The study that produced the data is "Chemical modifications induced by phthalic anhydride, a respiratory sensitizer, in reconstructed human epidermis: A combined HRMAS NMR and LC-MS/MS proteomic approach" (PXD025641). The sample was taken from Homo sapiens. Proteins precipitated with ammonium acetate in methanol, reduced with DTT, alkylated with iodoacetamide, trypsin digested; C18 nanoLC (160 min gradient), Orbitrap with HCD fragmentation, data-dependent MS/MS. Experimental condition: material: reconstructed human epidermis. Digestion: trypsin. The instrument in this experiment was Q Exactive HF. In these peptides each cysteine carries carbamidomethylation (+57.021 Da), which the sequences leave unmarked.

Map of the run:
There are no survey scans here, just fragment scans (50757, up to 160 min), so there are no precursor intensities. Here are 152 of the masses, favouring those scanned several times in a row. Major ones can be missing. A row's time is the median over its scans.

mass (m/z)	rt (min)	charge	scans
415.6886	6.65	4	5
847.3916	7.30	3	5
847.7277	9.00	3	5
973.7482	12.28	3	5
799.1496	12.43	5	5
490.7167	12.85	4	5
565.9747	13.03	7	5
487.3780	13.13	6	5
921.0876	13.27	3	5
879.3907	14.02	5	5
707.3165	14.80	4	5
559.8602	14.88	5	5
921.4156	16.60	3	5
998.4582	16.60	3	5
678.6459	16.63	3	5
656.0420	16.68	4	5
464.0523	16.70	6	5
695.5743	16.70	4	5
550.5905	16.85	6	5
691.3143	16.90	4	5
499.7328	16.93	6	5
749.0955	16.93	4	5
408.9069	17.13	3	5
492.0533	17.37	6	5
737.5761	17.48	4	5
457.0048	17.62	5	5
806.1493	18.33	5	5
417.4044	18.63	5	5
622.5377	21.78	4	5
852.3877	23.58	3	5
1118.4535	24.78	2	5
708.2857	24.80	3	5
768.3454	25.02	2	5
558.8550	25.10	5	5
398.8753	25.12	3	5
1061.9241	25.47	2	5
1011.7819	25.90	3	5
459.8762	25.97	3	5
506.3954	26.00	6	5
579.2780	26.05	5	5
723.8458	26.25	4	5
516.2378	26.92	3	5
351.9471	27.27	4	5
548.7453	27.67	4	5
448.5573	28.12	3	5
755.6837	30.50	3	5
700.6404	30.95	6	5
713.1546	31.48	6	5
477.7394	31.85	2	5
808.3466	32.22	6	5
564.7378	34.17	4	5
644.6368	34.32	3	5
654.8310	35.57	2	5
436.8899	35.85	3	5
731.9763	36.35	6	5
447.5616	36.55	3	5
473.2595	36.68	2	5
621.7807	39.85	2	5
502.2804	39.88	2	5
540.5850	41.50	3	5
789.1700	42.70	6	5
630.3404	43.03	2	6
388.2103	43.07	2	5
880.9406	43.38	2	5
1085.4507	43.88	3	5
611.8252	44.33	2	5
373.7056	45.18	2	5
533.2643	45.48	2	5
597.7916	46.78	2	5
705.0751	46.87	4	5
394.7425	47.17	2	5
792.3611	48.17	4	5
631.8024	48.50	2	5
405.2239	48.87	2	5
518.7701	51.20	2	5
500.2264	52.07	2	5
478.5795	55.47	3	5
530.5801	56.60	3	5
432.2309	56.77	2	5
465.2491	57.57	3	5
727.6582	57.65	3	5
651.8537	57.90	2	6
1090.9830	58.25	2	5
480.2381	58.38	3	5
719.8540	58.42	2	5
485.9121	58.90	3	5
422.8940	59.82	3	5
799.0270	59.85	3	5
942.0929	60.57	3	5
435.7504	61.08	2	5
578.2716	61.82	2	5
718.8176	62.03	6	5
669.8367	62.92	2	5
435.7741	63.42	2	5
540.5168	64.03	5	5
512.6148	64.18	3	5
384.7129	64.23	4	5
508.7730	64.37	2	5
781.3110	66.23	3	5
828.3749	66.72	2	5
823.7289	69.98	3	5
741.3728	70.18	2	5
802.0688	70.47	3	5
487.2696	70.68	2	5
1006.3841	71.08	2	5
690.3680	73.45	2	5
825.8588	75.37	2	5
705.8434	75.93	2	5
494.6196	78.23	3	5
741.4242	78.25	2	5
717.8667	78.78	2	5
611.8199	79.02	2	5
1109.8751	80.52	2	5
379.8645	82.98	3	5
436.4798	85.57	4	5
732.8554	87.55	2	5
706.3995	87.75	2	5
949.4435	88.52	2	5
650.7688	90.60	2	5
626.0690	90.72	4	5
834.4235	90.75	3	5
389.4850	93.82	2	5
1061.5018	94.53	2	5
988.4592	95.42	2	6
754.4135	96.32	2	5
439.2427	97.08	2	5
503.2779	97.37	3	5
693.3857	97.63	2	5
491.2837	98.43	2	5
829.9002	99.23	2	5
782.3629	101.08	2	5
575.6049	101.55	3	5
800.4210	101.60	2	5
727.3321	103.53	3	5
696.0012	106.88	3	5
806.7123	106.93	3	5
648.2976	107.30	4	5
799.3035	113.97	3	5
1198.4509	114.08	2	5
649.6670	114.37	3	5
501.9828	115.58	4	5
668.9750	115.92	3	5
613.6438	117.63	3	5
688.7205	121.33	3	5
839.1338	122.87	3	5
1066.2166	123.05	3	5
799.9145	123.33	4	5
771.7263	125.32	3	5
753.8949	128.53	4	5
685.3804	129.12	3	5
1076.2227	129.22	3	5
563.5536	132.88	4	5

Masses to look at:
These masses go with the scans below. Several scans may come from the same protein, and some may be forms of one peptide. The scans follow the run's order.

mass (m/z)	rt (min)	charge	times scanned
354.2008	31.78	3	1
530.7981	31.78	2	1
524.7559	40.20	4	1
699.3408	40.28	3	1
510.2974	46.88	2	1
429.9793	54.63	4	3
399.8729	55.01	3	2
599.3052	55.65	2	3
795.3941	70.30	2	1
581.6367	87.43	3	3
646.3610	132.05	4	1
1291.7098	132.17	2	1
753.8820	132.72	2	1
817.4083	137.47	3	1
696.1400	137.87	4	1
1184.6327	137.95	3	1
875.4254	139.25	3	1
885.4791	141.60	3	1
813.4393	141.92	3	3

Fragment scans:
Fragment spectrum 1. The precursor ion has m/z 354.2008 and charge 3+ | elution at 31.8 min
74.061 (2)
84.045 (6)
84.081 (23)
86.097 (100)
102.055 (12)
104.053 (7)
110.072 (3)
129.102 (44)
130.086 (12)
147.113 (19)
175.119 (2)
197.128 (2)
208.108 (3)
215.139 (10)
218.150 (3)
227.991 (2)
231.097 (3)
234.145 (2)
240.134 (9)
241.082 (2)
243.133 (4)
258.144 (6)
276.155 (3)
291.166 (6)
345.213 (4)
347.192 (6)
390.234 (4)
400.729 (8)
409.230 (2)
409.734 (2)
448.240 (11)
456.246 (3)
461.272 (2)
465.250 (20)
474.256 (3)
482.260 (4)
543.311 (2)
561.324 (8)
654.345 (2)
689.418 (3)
Best candidate: LEEKLTAEK
Reliability: 99%
Could also be: -
Interpreted peaks: 74.06 -> y1++ | 84.05 -> Imm-E-H2O | 84.08 -> Imm-K-NH3 | 86.10 -> Imm-L/I | 102.06 -> Imm-E | 129.10 -> y1-H2O+ | 130.09 -> y1-NH3+ | 147.11 -> y1+ | 215.14 -> a2+ | 243.13 -> b2+ | 258.14 -> y2-H2O+ | 276.16 -> y2+ | 345.21 -> y6++ | 347.19 -> y3+ | 400.73 -> y7-H2O++ | 409.73 -> y7++ | 448.24 -> y4+ | 465.25 -> y8-H2O++ | 474.26 -> y8++ | 482.26 -> b4-H2O+ | 543.31 -> y5-H2O+ | 561.32 -> y5+ | 689.42 -> y6+

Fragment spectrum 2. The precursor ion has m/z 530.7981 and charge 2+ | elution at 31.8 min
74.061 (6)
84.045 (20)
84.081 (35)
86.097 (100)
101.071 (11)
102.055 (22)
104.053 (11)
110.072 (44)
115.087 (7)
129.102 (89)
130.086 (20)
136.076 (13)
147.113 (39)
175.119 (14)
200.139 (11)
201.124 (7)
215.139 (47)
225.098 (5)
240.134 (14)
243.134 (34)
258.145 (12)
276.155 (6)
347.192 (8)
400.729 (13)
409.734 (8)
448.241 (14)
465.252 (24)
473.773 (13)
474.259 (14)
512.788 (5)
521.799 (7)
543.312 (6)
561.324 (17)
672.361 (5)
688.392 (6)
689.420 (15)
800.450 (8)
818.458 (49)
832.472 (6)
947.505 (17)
The same neutral mass as scan 1, at another charge and at about the same time. Shared peaks include that scan's y1+, y2+, y3+, y4+, y5+, y6+, y7++ and y8++.
Best candidate: LEEKLTAEK
Reliability: 99%
Could also be: -
Interpreted peaks: 74.06 -> Imm-T | 84.05 -> Imm-E-H2O | 84.08 -> Imm-K-NH3 | 86.10 -> Imm-L/I | 102.06 -> Imm-E | 129.10 -> y1-H2O+ | 130.09 -> y1-NH3+ | 147.11 -> y1+ | 215.14 -> a2+ | 243.13 -> b2+ | 258.15 -> y2-H2O+ | 276.16 -> y2+ | 347.19 -> y3+ | 400.73 -> y7-H2O++ | 409.73 -> y7++ | 448.24 -> y4+ | 465.25 -> y8-H2O++ | 474.26 -> y8++ | 543.31 -> y5-H2O+ | 561.32 -> y5+ | 689.42 -> y6+ | 800.45 -> y7-H2O+ | 818.46 -> y7+ | 947.51 -> y8+

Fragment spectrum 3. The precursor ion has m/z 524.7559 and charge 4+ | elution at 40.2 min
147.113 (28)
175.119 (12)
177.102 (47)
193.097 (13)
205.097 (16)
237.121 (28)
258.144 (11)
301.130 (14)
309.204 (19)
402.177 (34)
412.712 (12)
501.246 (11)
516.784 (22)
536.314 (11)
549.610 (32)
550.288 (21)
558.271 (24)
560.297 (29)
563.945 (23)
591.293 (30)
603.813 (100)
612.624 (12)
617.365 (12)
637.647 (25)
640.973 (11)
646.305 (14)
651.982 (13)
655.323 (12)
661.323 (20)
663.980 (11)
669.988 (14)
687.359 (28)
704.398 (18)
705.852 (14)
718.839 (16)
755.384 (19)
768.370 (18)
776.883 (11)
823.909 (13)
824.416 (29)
Best candidate: AATYHVDR(cit)SGNVHHQFQK
Reliability: 25%
Could also be: AATYHVDRSGN(deam)VHHQFQK (15%)
Too few site-determining ions to place the modification firmly.
Interpreted peaks (best match): 147.11 -> y1+ | 258.14 -> y2-NH3+ | 402.18 -> TYH internal | 412.71 -> y6++ | 501.25 -> TYHV internal | 563.95 -> y14+++ | 591.29 -> y10++ | 651.98 -> y16+++ | 661.32 -> y11-NH3++ | 687.36 -> y5+ | 718.84 -> y12-NH3++ | 768.37 -> y13-NH3++ | 776.88 -> y13++ | 824.42 -> y6+

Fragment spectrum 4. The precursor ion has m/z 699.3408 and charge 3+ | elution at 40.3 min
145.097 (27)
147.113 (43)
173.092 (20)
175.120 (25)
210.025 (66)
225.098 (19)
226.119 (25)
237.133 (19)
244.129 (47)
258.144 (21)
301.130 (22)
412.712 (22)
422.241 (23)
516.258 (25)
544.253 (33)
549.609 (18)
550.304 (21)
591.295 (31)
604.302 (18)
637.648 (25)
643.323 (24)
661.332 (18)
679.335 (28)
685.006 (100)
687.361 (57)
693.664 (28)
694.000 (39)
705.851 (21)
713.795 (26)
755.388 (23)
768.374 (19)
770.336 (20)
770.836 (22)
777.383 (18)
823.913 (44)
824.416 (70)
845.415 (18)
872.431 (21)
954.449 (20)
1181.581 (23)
Best candidate: AATYHVDR(cit)SGNVHHQFQK
Reliability: 90%
Could also be: -
Interpreted peaks: 145.10 -> AT-CO internal | 147.11 -> y1+ | 173.09 -> AT internal | 226.12 -> b3-H2O+ | 237.13 -> HV internal | 244.13 -> b3+ | 258.14 -> y2-NH3+ | 301.13 -> YH internal | 412.71 -> y6++ | 422.24 -> y3+ | 516.26 -> a5+ | 544.25 -> b5+ | 550.30 -> y4+ | 591.30 -> y10++ | 643.32 -> b6+ | 661.33 -> y11-NH3++ | 687.36 -> y5+ | 693.66 -> precursor-NH3+++ | 694.00 -> precursor-NH3+++ M+1 | 768.37 -> y13-NH3++ | 824.42 -> y6+ | 845.42 -> y14++ | 1181.58 -> y10+

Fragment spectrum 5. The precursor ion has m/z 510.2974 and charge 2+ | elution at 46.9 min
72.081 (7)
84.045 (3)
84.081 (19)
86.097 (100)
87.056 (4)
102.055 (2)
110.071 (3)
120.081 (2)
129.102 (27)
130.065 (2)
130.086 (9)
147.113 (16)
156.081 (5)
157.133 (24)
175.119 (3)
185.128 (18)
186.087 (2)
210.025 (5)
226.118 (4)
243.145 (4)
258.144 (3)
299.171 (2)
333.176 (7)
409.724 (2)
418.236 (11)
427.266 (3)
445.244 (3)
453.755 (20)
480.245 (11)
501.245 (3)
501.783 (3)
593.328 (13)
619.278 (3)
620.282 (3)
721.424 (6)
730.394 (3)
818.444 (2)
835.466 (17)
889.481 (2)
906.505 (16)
Best candidate: IANKLFGEK
Reliability: 99%
Could also be: -
Interpreted peaks: 84.05 -> Imm-E-H2O | 84.08 -> Imm-K-NH3 | 86.10 -> Imm-L/I | 87.06 -> Imm-N | 102.06 -> Imm-E | 120.08 -> Imm-F | 129.10 -> y1-H2O+ | 130.09 -> y1-NH3+ | 147.11 -> y1+ | 157.13 -> a2+ | 185.13 -> b2+ | 186.09 -> AN internal | 243.15 -> NK internal | 258.14 -> y2-H2O+ | 299.17 -> b3+ | 333.18 -> y3+ | 409.72 -> y7-NH3++ | 418.24 -> y7++ | 427.27 -> b4+ | 445.24 -> y8-NH3++ | 453.76 -> y8++ | 480.25 -> y4+ | 501.78 -> precursor-NH3++ | 593.33 -> y5+ | 721.42 -> y6+ | 818.44 -> y7-NH3+ | 835.47 -> y7+ | 889.48 -> y8-NH3+ | 906.51 -> y8+

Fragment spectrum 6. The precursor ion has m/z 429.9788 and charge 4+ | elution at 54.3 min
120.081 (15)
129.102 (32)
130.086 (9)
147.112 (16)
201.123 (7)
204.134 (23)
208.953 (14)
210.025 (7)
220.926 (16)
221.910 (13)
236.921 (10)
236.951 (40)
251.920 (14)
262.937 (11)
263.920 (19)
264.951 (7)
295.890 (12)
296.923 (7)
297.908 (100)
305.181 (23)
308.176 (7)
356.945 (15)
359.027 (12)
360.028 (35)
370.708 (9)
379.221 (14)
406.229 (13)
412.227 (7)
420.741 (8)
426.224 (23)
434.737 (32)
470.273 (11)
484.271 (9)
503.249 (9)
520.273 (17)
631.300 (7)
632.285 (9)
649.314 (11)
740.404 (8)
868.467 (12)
Best candidate: KVLHFDQVTENTTGK
Reliability: 99%
Could also be: -
Interpreted peaks: 120.08 -> Imm-F | 129.10 -> y1-H2O+ | 130.09 -> y1-NH3+ | 147.11 -> y1+ | 204.13 -> y2+ | 305.18 -> y3+ | 370.71 -> b6++ | 406.23 -> y4+ | 426.22 -> b7-NH3++ | 434.74 -> b7++ | 484.27 -> b8++ | 503.25 -> y5-NH3+ | 520.27 -> y5+ | 631.30 -> y6-H2O+ | 632.29 -> y6-NH3+ | 649.31 -> y6+ | 740.40 -> b6+ | 868.47 -> b7+

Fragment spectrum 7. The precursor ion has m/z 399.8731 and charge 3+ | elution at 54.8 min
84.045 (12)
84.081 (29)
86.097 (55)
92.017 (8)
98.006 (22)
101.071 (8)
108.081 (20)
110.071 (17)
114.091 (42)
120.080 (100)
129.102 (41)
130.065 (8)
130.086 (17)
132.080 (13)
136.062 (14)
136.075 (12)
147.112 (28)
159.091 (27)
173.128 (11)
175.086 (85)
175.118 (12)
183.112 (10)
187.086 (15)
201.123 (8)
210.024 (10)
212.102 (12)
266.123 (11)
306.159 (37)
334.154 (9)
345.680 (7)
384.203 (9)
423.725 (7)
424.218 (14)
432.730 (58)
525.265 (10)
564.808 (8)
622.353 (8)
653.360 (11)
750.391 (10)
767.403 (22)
Best candidate: FWPNKNTYK
Reliability: 98%
Could also be: -
Interpreted peaks: 84.08 -> Imm-K-NH3 | 120.08 -> Imm-F | 129.10 -> y1-H2O+ | 130.09 -> y1-NH3+ | 136.08 -> Imm-Y | 147.11 -> y1+ | 159.09 -> Imm-W | 212.10 -> PN internal | 306.16 -> a2+ | 334.15 -> b2+ | 384.20 -> y6++ | 423.73 -> y7-H2O++ | 424.22 -> y7-NH3++ | 432.73 -> y7++ | 525.27 -> y4+ | 653.36 -> y5+ | 767.40 -> y6+

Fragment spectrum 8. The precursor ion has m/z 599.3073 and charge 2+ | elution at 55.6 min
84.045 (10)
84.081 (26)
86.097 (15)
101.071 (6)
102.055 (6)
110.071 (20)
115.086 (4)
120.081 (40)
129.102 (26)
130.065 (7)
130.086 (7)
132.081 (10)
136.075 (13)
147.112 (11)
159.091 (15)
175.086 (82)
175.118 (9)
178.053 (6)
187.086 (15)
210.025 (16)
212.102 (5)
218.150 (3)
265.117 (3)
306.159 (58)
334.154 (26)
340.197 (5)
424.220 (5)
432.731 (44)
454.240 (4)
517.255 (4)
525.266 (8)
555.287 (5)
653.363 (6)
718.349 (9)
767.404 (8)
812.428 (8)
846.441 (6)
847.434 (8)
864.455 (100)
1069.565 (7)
Same neutral mass as scan 7, at another charge. The peaks in common include that scan's b2+, y1+, y4+, y5+, y6+ and y7++.
Best candidate: FWPNKNTYK
Reliability: 99%
Could also be: -
Interpreted peaks: 84.08 -> Imm-K-NH3 | 120.08 -> Imm-F | 129.10 -> y1-H2O+ | 130.09 -> y1-NH3+ | 136.08 -> Imm-Y | 147.11 -> y1+ | 159.09 -> Imm-W | 212.10 -> PN internal | 265.12 -> TY internal | 306.16 -> a2+ | 334.15 -> b2+ | 340.20 -> PNK internal | 424.22 -> y7-NH3++ | 432.73 -> y7++ | 454.24 -> PNKN internal | 525.27 -> y4+ | 555.29 -> PNKNT internal | 653.36 -> y5+ | 718.35 -> PNKNTY internal | 767.40 -> y6+ | 846.44 -> y7-H2O+ | 847.43 -> y7-NH3+ | 864.46 -> y7+

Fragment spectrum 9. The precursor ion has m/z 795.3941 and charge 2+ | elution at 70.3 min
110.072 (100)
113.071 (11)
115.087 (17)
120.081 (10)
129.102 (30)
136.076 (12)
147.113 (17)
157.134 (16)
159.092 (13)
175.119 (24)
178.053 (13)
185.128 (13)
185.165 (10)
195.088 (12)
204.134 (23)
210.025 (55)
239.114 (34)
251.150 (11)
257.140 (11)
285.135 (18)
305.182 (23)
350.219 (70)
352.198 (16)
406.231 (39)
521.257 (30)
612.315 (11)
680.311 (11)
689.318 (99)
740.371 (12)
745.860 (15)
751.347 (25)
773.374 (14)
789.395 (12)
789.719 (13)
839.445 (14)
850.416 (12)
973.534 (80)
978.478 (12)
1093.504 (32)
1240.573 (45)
Against scan 6, this peptide measures about 127.11 Da lighter. Recurring here: that scan's y1+, y2+, y3+ and y4+.
Best candidate: VLHFDQVTEN(deam)TTGK
Reliability: 99%
Could also be: -
Interpreted peaks: 110.07 -> Imm-H | 120.08 -> Imm-F | 129.10 -> y1-H2O+ | 147.11 -> y1+ | 185.17 -> a2+ | 204.13 -> y2+ | 251.15 -> LH internal | 257.14 -> HF-CO internal | 285.14 -> HF internal | 305.18 -> y3+ | 350.22 -> b3+ | 406.23 -> y4+ | 521.26 -> y5+ | 612.32 -> b5+ | 680.31 -> y12-H2O++ | 689.32 -> y12++ | 740.37 -> b6+ | 745.86 -> y13++ | 751.35 -> y7+ | 839.45 -> b7+ | 850.42 -> y8+ | 978.48 -> y9+ | 1093.50 -> y10+ | 1240.57 -> y11+

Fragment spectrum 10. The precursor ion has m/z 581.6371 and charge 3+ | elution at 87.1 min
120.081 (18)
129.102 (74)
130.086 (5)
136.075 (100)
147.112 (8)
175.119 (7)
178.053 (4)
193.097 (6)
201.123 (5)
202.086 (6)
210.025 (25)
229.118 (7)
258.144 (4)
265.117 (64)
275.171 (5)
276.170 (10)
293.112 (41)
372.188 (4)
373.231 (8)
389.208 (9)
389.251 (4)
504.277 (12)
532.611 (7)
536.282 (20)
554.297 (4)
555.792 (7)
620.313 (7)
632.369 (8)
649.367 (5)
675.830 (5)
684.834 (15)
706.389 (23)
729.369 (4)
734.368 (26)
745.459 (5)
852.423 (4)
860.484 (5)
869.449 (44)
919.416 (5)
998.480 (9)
Best candidate: FKVEESYDLKDTLR
Reliability: 99%
Could also be: -
Interpreted peaks: 120.08 -> Imm-F | 136.08 -> Imm-Y | 175.12 -> y1+ | 276.17 -> b2+ | 373.23 -> y6++ | 389.25 -> y3+ | 504.28 -> b4+ | 532.61 -> y13+++ | 555.79 -> y9++ | 620.31 -> b10++ | 632.37 -> y5+ | 675.83 -> y11-H2O++ | 684.83 -> y11++ | 734.37 -> y12++ | 745.46 -> y6+ | 860.48 -> y7+

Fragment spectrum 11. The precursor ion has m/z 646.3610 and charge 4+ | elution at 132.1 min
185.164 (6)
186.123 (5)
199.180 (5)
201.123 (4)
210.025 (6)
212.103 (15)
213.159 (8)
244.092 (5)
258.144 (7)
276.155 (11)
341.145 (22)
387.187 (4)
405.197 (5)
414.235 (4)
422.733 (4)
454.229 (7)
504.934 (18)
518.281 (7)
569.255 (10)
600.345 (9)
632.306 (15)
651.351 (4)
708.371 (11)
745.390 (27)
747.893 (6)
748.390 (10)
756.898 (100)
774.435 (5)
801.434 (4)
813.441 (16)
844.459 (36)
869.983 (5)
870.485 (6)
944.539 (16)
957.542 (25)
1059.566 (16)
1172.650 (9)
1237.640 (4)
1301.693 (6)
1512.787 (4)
Best candidate: GKDLSMIVLLPNEIDGLQKLEEK
Reliability: 99%
Could also be: -
Interpreted peaks: 185.16 -> IV-CO internal | 186.12 -> b2+ | 201.12 -> LS internal | 212.10 -> PN internal | 213.16 -> IV internal | 244.09 -> NE internal | 258.14 -> y2-H2O+ | 276.16 -> y2+ | 341.15 -> PNE internal | 387.19 -> y3-H2O+ | 405.20 -> y3+ | 414.24 -> b4+ | 422.73 -> b8++ | 454.23 -> LPNE internal | 504.93 -> y13+++ | 518.28 -> y4+ | 569.26 -> PNEID internal | 632.31 -> b6+ | 651.35 -> y11++ | 708.37 -> y12++ | 745.39 -> b7+ | 747.89 -> y13-H2O++ | 748.39 -> y13-NH3++ | 756.90 -> y13++ | 774.44 -> y6+ | 813.44 -> y14++ | 844.46 -> b8+ | 869.98 -> y15++ | 870.49 -> y7-NH3+ | 944.54 -> y8+ | 957.54 -> b9+ | 1059.57 -> y9+ | 1172.65 -> y10+ | 1301.69 -> y11+ | 1512.79 -> y13+

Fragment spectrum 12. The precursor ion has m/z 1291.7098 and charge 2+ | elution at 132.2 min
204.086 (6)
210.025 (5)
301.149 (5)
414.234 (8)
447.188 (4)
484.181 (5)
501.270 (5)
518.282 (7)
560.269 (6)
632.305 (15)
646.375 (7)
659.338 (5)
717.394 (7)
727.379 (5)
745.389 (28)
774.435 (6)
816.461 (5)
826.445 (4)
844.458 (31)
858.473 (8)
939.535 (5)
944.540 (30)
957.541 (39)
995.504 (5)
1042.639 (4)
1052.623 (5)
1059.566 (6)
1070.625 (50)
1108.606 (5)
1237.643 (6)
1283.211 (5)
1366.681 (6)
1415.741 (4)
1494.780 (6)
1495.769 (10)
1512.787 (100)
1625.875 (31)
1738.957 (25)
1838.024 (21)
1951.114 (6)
The same neutral mass as scan 11, at another charge and at about the same time. The peaks in common include scan 11's b7+, b8+, b9+, y4+, y6+, y8+, y9+ and y13+.
Best candidate: GKDLSMIVLLPNEIDGLQKLEEK
Reliability: 99%
Could also be: -
Interpreted peaks: 301.15 -> b3+ | 414.23 -> b4+ | 447.19 -> DLSM internal | 501.27 -> b5+ | 518.28 -> y4+ | 632.31 -> b6+ | 646.38 -> y5+ | 717.39 -> a7+ | 727.38 -> b7-H2O+ | 745.39 -> b7+ | 774.44 -> y6+ | 816.46 -> a8+ | 826.45 -> b8-H2O+ | 844.46 -> b8+ | 939.54 -> b9-H2O+ | 944.54 -> y8+ | 957.54 -> b9+ | 1052.62 -> b10-H2O+ | 1059.57 -> y9+ | 1070.63 -> b10+ | 1415.74 -> y12+ | 1494.78 -> y13-H2O+ | 1495.77 -> y13-NH3+ | 1512.79 -> y13+ | 1625.88 -> y14+ | 1738.96 -> y15+ | 1838.02 -> y16+ | 1951.11 -> y17+

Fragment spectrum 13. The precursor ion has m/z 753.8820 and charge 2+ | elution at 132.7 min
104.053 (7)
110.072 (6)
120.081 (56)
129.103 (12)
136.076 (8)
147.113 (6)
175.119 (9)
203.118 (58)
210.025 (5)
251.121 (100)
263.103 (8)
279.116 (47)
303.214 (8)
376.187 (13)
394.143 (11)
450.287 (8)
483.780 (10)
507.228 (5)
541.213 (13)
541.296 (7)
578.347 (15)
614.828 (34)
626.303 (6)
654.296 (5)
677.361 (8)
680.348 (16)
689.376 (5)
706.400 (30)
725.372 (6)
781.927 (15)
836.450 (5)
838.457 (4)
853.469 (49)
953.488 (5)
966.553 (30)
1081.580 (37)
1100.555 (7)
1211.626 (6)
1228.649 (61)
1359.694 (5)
Best candidate: FMFDLFQQFRK
Reliability: 99%
Could also be: -
Interpreted peaks: 104.05 -> Imm-M | 120.08 -> Imm-F | 129.10 -> y1-H2O+ | 147.11 -> y1+ | 251.12 -> a2+ | 263.10 -> FD internal | 279.12 -> b2+ | 303.21 -> y2+ | 376.19 -> FDL internal | 394.14 -> MFD internal | 450.29 -> y3+ | 483.78 -> y7++ | 507.23 -> MFDL internal | 541.21 -> b4+ | 541.30 -> y8++ | 578.35 -> y4+ | 614.83 -> y9++ | 626.30 -> a5+ | 654.30 -> b5+ | 680.35 -> y10++ | 689.38 -> y5-NH3+ | 706.40 -> y5+ | 836.45 -> y6-NH3+ | 853.47 -> y6+ | 966.55 -> y7+ | 1081.58 -> y8+ | 1211.63 -> y9-NH3+ | 1228.65 -> y9+ | 1359.69 -> y10+

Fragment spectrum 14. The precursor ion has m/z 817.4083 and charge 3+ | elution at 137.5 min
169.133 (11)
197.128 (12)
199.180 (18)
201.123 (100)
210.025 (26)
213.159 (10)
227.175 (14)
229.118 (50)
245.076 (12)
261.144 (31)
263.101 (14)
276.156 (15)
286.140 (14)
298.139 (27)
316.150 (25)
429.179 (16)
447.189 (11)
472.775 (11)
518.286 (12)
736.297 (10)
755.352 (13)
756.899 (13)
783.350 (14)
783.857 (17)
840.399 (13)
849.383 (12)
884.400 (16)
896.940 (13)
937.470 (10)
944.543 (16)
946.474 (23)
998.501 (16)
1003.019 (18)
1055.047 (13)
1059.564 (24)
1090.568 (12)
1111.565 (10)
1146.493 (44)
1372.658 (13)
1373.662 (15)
Best candidate: DLSMIVLLPNEIDGLQKLEEK plus an iron(III) ion in place of three protons (+52.911 Da), site not determined
Reliability: 40%
Could also be: -
Interpreted peaks: 199.18 -> LL-CO internal | 201.12 -> a2+ | 213.16 -> IV internal | 227.18 -> LL internal | 229.12 -> b2+ | 276.16 -> y2+ | 286.14 -> IDG internal | 298.14 -> b3-H2O+ | 316.15 -> b3+ | 429.18 -> b4-H2O+ | 447.19 -> b4+ | 472.78 -> y8++ | 518.29 -> y4+ | 783.35 -> y13++ | 783.86 -> y13++ M+1 | 937.47 -> y16-NH3++ | 944.54 -> y8+ | 1059.56 -> y9+ | 1111.57 -> y19++ | 1373.66 -> b12-H2O+

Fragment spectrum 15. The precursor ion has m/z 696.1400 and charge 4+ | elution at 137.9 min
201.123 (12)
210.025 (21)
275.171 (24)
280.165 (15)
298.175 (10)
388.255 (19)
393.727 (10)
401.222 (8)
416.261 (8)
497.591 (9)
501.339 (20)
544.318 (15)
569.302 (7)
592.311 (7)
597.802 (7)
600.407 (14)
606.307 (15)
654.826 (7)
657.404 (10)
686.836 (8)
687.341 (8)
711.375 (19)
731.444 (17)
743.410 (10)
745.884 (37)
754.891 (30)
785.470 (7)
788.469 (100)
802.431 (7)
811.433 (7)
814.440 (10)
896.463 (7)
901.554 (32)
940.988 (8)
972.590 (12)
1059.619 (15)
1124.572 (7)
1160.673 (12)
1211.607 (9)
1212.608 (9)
Best candidate: KSKENNIFYSPISITSALGMVLLGAK
Reliability: 90%
Could also be: -
Interpreted peaks: 201.12 -> y2-NH3+ | 275.17 -> y3+ | 280.17 -> SPI-H2O internal | 298.18 -> SPI internal | 388.26 -> y4+ | 401.22 -> LGMV internal | 501.34 -> y5+ | 569.30 -> b5-H2O+ | 600.41 -> y6+ | 606.31 -> b10++ | 654.83 -> b11++ | 711.38 -> b12++ | 731.44 -> y7+ | 745.88 -> b13-H2O++ | 754.89 -> b13++ | 788.47 -> y8+ | 802.43 -> b14-H2O++ | 811.43 -> b14++ | 814.44 -> b7+ | 896.46 -> b16-H2O++ | 901.55 -> y9+ | 940.99 -> b17++ | 972.59 -> y10+ | 1059.62 -> y11+ | 1124.57 -> b9+ | 1160.67 -> y12+ | 1211.61 -> b10+ | 1212.61 -> b10+ M+1

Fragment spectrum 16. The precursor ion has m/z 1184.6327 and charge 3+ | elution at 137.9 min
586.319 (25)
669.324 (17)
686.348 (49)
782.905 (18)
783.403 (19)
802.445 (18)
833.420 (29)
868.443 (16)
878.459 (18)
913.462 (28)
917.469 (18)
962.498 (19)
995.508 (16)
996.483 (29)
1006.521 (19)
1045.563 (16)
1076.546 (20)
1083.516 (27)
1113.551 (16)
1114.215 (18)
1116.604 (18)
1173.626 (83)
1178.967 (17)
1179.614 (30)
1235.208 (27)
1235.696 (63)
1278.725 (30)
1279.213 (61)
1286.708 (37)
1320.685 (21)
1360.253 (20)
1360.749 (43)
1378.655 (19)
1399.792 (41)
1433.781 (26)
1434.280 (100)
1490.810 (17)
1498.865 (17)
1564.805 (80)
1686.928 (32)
Best candidate: SKENNIFYSPISITSALGMVLLGAKDNTAQQIK
Reliability: 90%
Could also be: -
Interpreted peaks: 669.32 -> b6-NH3+ | 686.35 -> b6+ | 802.45 -> y7+ | 833.42 -> b7+ | 868.44 -> b16-NH3++ | 917.47 -> y8+ | 996.48 -> b8+ | 1045.56 -> y9+ | 1083.52 -> b9+ | 1116.60 -> y10+ | 1173.63 -> y11+ | 1178.97 -> precursor-NH3+++ | 1235.21 -> y24++ | 1278.73 -> y25++ | 1286.71 -> y12+ | 1360.25 -> y26++ | 1360.75 -> y26++ M+1 | 1399.79 -> y13+ | 1433.78 -> y27++ | 1498.87 -> y14+ | 1686.93 -> y16+

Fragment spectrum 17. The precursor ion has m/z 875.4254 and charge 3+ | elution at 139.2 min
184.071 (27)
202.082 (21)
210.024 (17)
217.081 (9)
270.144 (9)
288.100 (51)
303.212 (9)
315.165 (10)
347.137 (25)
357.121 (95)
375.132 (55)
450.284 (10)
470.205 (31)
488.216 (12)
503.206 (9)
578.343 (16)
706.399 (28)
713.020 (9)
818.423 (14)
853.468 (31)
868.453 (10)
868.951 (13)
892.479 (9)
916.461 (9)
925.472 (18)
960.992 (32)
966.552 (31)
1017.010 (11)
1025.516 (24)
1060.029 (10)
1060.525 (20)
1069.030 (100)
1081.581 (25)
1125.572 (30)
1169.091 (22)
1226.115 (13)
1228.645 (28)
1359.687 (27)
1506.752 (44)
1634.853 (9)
Against scan 13, the neutral mass is about 1117.50 Da heavier. Recurring here: that scan's y3+, y4+, y5+, y6+, y7+, y8+, y9+ and y10+.
Best candidate: (ac)-MNSLSEANTKFMFDLFQQFRK
Reliability: 99%
Could also be: -
Interpreted peaks: 184.07 -> NS-H2O internal | 202.08 -> NS internal | 217.08 -> SE internal | 288.10 -> b2+ | 303.21 -> y2+ | 315.17 -> NSL internal | 347.14 -> a3+ | 357.12 -> b3-H2O+ | 375.13 -> b3+ | 450.28 -> y3+ | 470.21 -> b4-H2O+ | 488.22 -> b4+ | 578.34 -> y4+ | 706.40 -> y5+ | 853.47 -> y6+ | 868.45 -> y13++ | 868.95 -> y13++ M+1 | 916.46 -> y14-H2O++ | 925.47 -> y14++ | 960.99 -> y15++ | 966.55 -> y7+ | 1017.01 -> y16-NH3++ | 1025.52 -> y16++ | 1060.03 -> y17-H2O++ | 1060.53 -> y17-NH3++ | 1069.03 -> y17++ | 1081.58 -> y8+ | 1125.57 -> y18++ | 1169.09 -> y19++ | 1226.12 -> y20++ | 1228.65 -> y9+ | 1359.69 -> y10+ | 1506.75 -> y11+ | 1634.85 -> y12+

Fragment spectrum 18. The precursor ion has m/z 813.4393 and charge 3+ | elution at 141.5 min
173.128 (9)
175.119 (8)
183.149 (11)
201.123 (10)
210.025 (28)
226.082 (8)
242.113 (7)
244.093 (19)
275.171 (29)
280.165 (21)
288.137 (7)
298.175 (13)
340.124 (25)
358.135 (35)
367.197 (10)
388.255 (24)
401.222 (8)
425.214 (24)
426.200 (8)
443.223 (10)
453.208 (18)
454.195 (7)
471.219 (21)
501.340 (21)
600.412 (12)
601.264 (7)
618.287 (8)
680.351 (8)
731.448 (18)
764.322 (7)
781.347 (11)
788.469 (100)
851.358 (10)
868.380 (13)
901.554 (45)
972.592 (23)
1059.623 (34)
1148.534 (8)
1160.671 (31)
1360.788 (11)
Relative to scan 15, the neutral mass is about 343.23 Da lighter. Recurring here: that scan's y5+, y6+, y7+, y8+, y9+, y10+, y11+ and y12+. Moved by the same mass: that scan's b9+ to 781.35 (b6+ here), b10+ to 868.38 (b7+ here).
Best candidate: ENNIFYSPISITSALGMVLLGAK
Reliability: 99%
Could also be: -
Interpreted peaks: 201.12 -> y2-NH3+ | 226.08 -> b2-H2O+ | 244.09 -> b2+ | 275.17 -> y3+ | 280.17 -> SPI-H2O internal | 288.14 -> GMV internal | 298.18 -> SPI internal | 340.12 -> b3-H2O+ | 358.14 -> b3+ | 388.26 -> y4+ | 401.22 -> LGMV internal | 443.22 -> a4+ | 453.21 -> b4-H2O+ | 454.20 -> b4-NH3+ | 471.22 -> b4+ | 501.34 -> y5+ | 600.41 -> y6+ | 601.26 -> b5-NH3+ | 618.29 -> b5+ | 731.45 -> y7+ | 764.32 -> b6-NH3+ | 781.35 -> b6+ | 788.47 -> y8+ | 851.36 -> b7-NH3+ | 868.38 -> b7+ | 901.55 -> y9+ | 972.59 -> y10+ | 1059.62 -> y11+ | 1148.53 -> b10-NH3+ | 1160.67 -> y12+ | 1360.79 -> y14+

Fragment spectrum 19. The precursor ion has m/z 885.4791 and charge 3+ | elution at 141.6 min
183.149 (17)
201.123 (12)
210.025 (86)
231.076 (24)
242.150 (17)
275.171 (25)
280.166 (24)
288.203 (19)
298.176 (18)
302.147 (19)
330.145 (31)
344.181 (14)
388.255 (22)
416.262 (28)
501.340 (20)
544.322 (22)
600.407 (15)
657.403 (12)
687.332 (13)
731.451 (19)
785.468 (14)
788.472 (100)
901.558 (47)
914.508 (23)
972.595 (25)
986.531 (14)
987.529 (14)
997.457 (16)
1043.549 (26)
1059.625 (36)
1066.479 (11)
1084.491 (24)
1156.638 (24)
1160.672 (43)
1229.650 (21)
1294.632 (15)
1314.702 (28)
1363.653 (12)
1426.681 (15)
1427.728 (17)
Relative to scan 15, the neutral mass is about 127.12 Da lighter. The peaks in common include that scan's y5+, y6+, y7+, y8+, y9+, y10+, y11+ and y12+. Shifted by that mass: that scan's b7+ to 687.33 (b6+ here), b9+ to 997.46 (b8+ here), b10+ to 1084.49 (b9+ here).
Best candidate: SKEN(deam)NIFYSPISITSALGMVLLGAK
Reliability: 50%
Could also be: SKENN(deam)IFYSPISITSALGMVLLGAK (45%)
Too few site-determining ions to place the modification firmly.
Interpreted peaks (best match): 201.12 -> y2-NH3+ | 242.15 -> ALG internal | 275.17 -> y3+ | 280.17 -> SPI-H2O internal | 298.18 -> SPI internal | 388.26 -> y4+ | 501.34 -> y5+ | 600.41 -> y6+ | 687.33 -> b6+ | 731.45 -> y7+ | 788.47 -> y8+ | 901.56 -> y9+ | 972.60 -> y10+ | 997.46 -> b8+ | 1059.63 -> y11+ | 1066.48 -> b9-H2O+ | 1084.49 -> b9+ | 1160.67 -> y12+ | 1294.63 -> b11+ | 1363.65 -> b12-H2O+

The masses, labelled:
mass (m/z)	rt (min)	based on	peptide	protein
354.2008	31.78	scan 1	LEEKLTAEK	SERPINB3 (or a close relative)
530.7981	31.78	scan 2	LEEKLTAEK	SERPINB3 (or a close relative)
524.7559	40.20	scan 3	AATYHVDR(cit)SGNVHHQFQK (only a guess)	SERPINB3 (or a close relative), if the peptide is right
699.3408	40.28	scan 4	AATYHVDR(cit)SGNVHHQFQK	SERPINB3 (or a close relative)
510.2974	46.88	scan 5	IANKLFGEK	SERPINB3 (or a close relative)
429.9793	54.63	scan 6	KVLHFDQVTENTTGK	SERPINB3
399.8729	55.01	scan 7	FWPNKNTYK	SERPINB3 (or a close relative)
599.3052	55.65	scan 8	FWPNKNTYK	SERPINB3 (or a close relative)
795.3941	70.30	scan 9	VLHFDQVTEN(deam)TTGK	SERPINB3
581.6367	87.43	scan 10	FKVEESYDLKDTLR	SERPINB3
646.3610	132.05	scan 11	GKDLSMIVLLPNEIDGLQKLEEK	SERPINB3 (or a close relative)
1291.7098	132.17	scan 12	GKDLSMIVLLPNEIDGLQKLEEK	SERPINB3 (or a close relative)
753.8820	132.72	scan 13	FMFDLFQQFRK	SERPINB3 (or a close relative)
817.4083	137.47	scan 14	DLSMIVLLPNEIDGLQKLEEK with an iron(III) ion in place of three protons (+52.911 Da) (unlocalised) (only a guess)	SERPINB3 (or a close relative), if the peptide is right
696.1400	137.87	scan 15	KSKENNIFYSPISITSALGMVLLGAK	SERPINB3 (or a close relative)
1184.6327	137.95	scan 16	SKENNIFYSPISITSALGMVLLGAKDNTAQQIK	SERPINB3
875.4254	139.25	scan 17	(ac)-MNSLSEANTKFMFDLFQQFRK	SERPINB3 (or a close relative)
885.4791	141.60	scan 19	SKEN(deam)NIFYSPISITSALGMVLLGAK (site uncertain)	SERPINB3 (or a close relative)
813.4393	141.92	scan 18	ENNIFYSPISITSALGMVLLGAK	SERPINB3 (or a close relative)

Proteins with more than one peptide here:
- Scans 1, 2, 4, 5, 6, 7, 8, 9, 10, 11, 12, 13, 15, 16, 17, 18 and 19: 14 peptides of Serpin B3 (SERPINB3, P29508). These scans cover residues 1-87, 103-111, 200-208, 238-265 and 287-300 of its 390 residues. 10 of the peptides could also come from a close relative. Scans 3 and 14 may belong here too.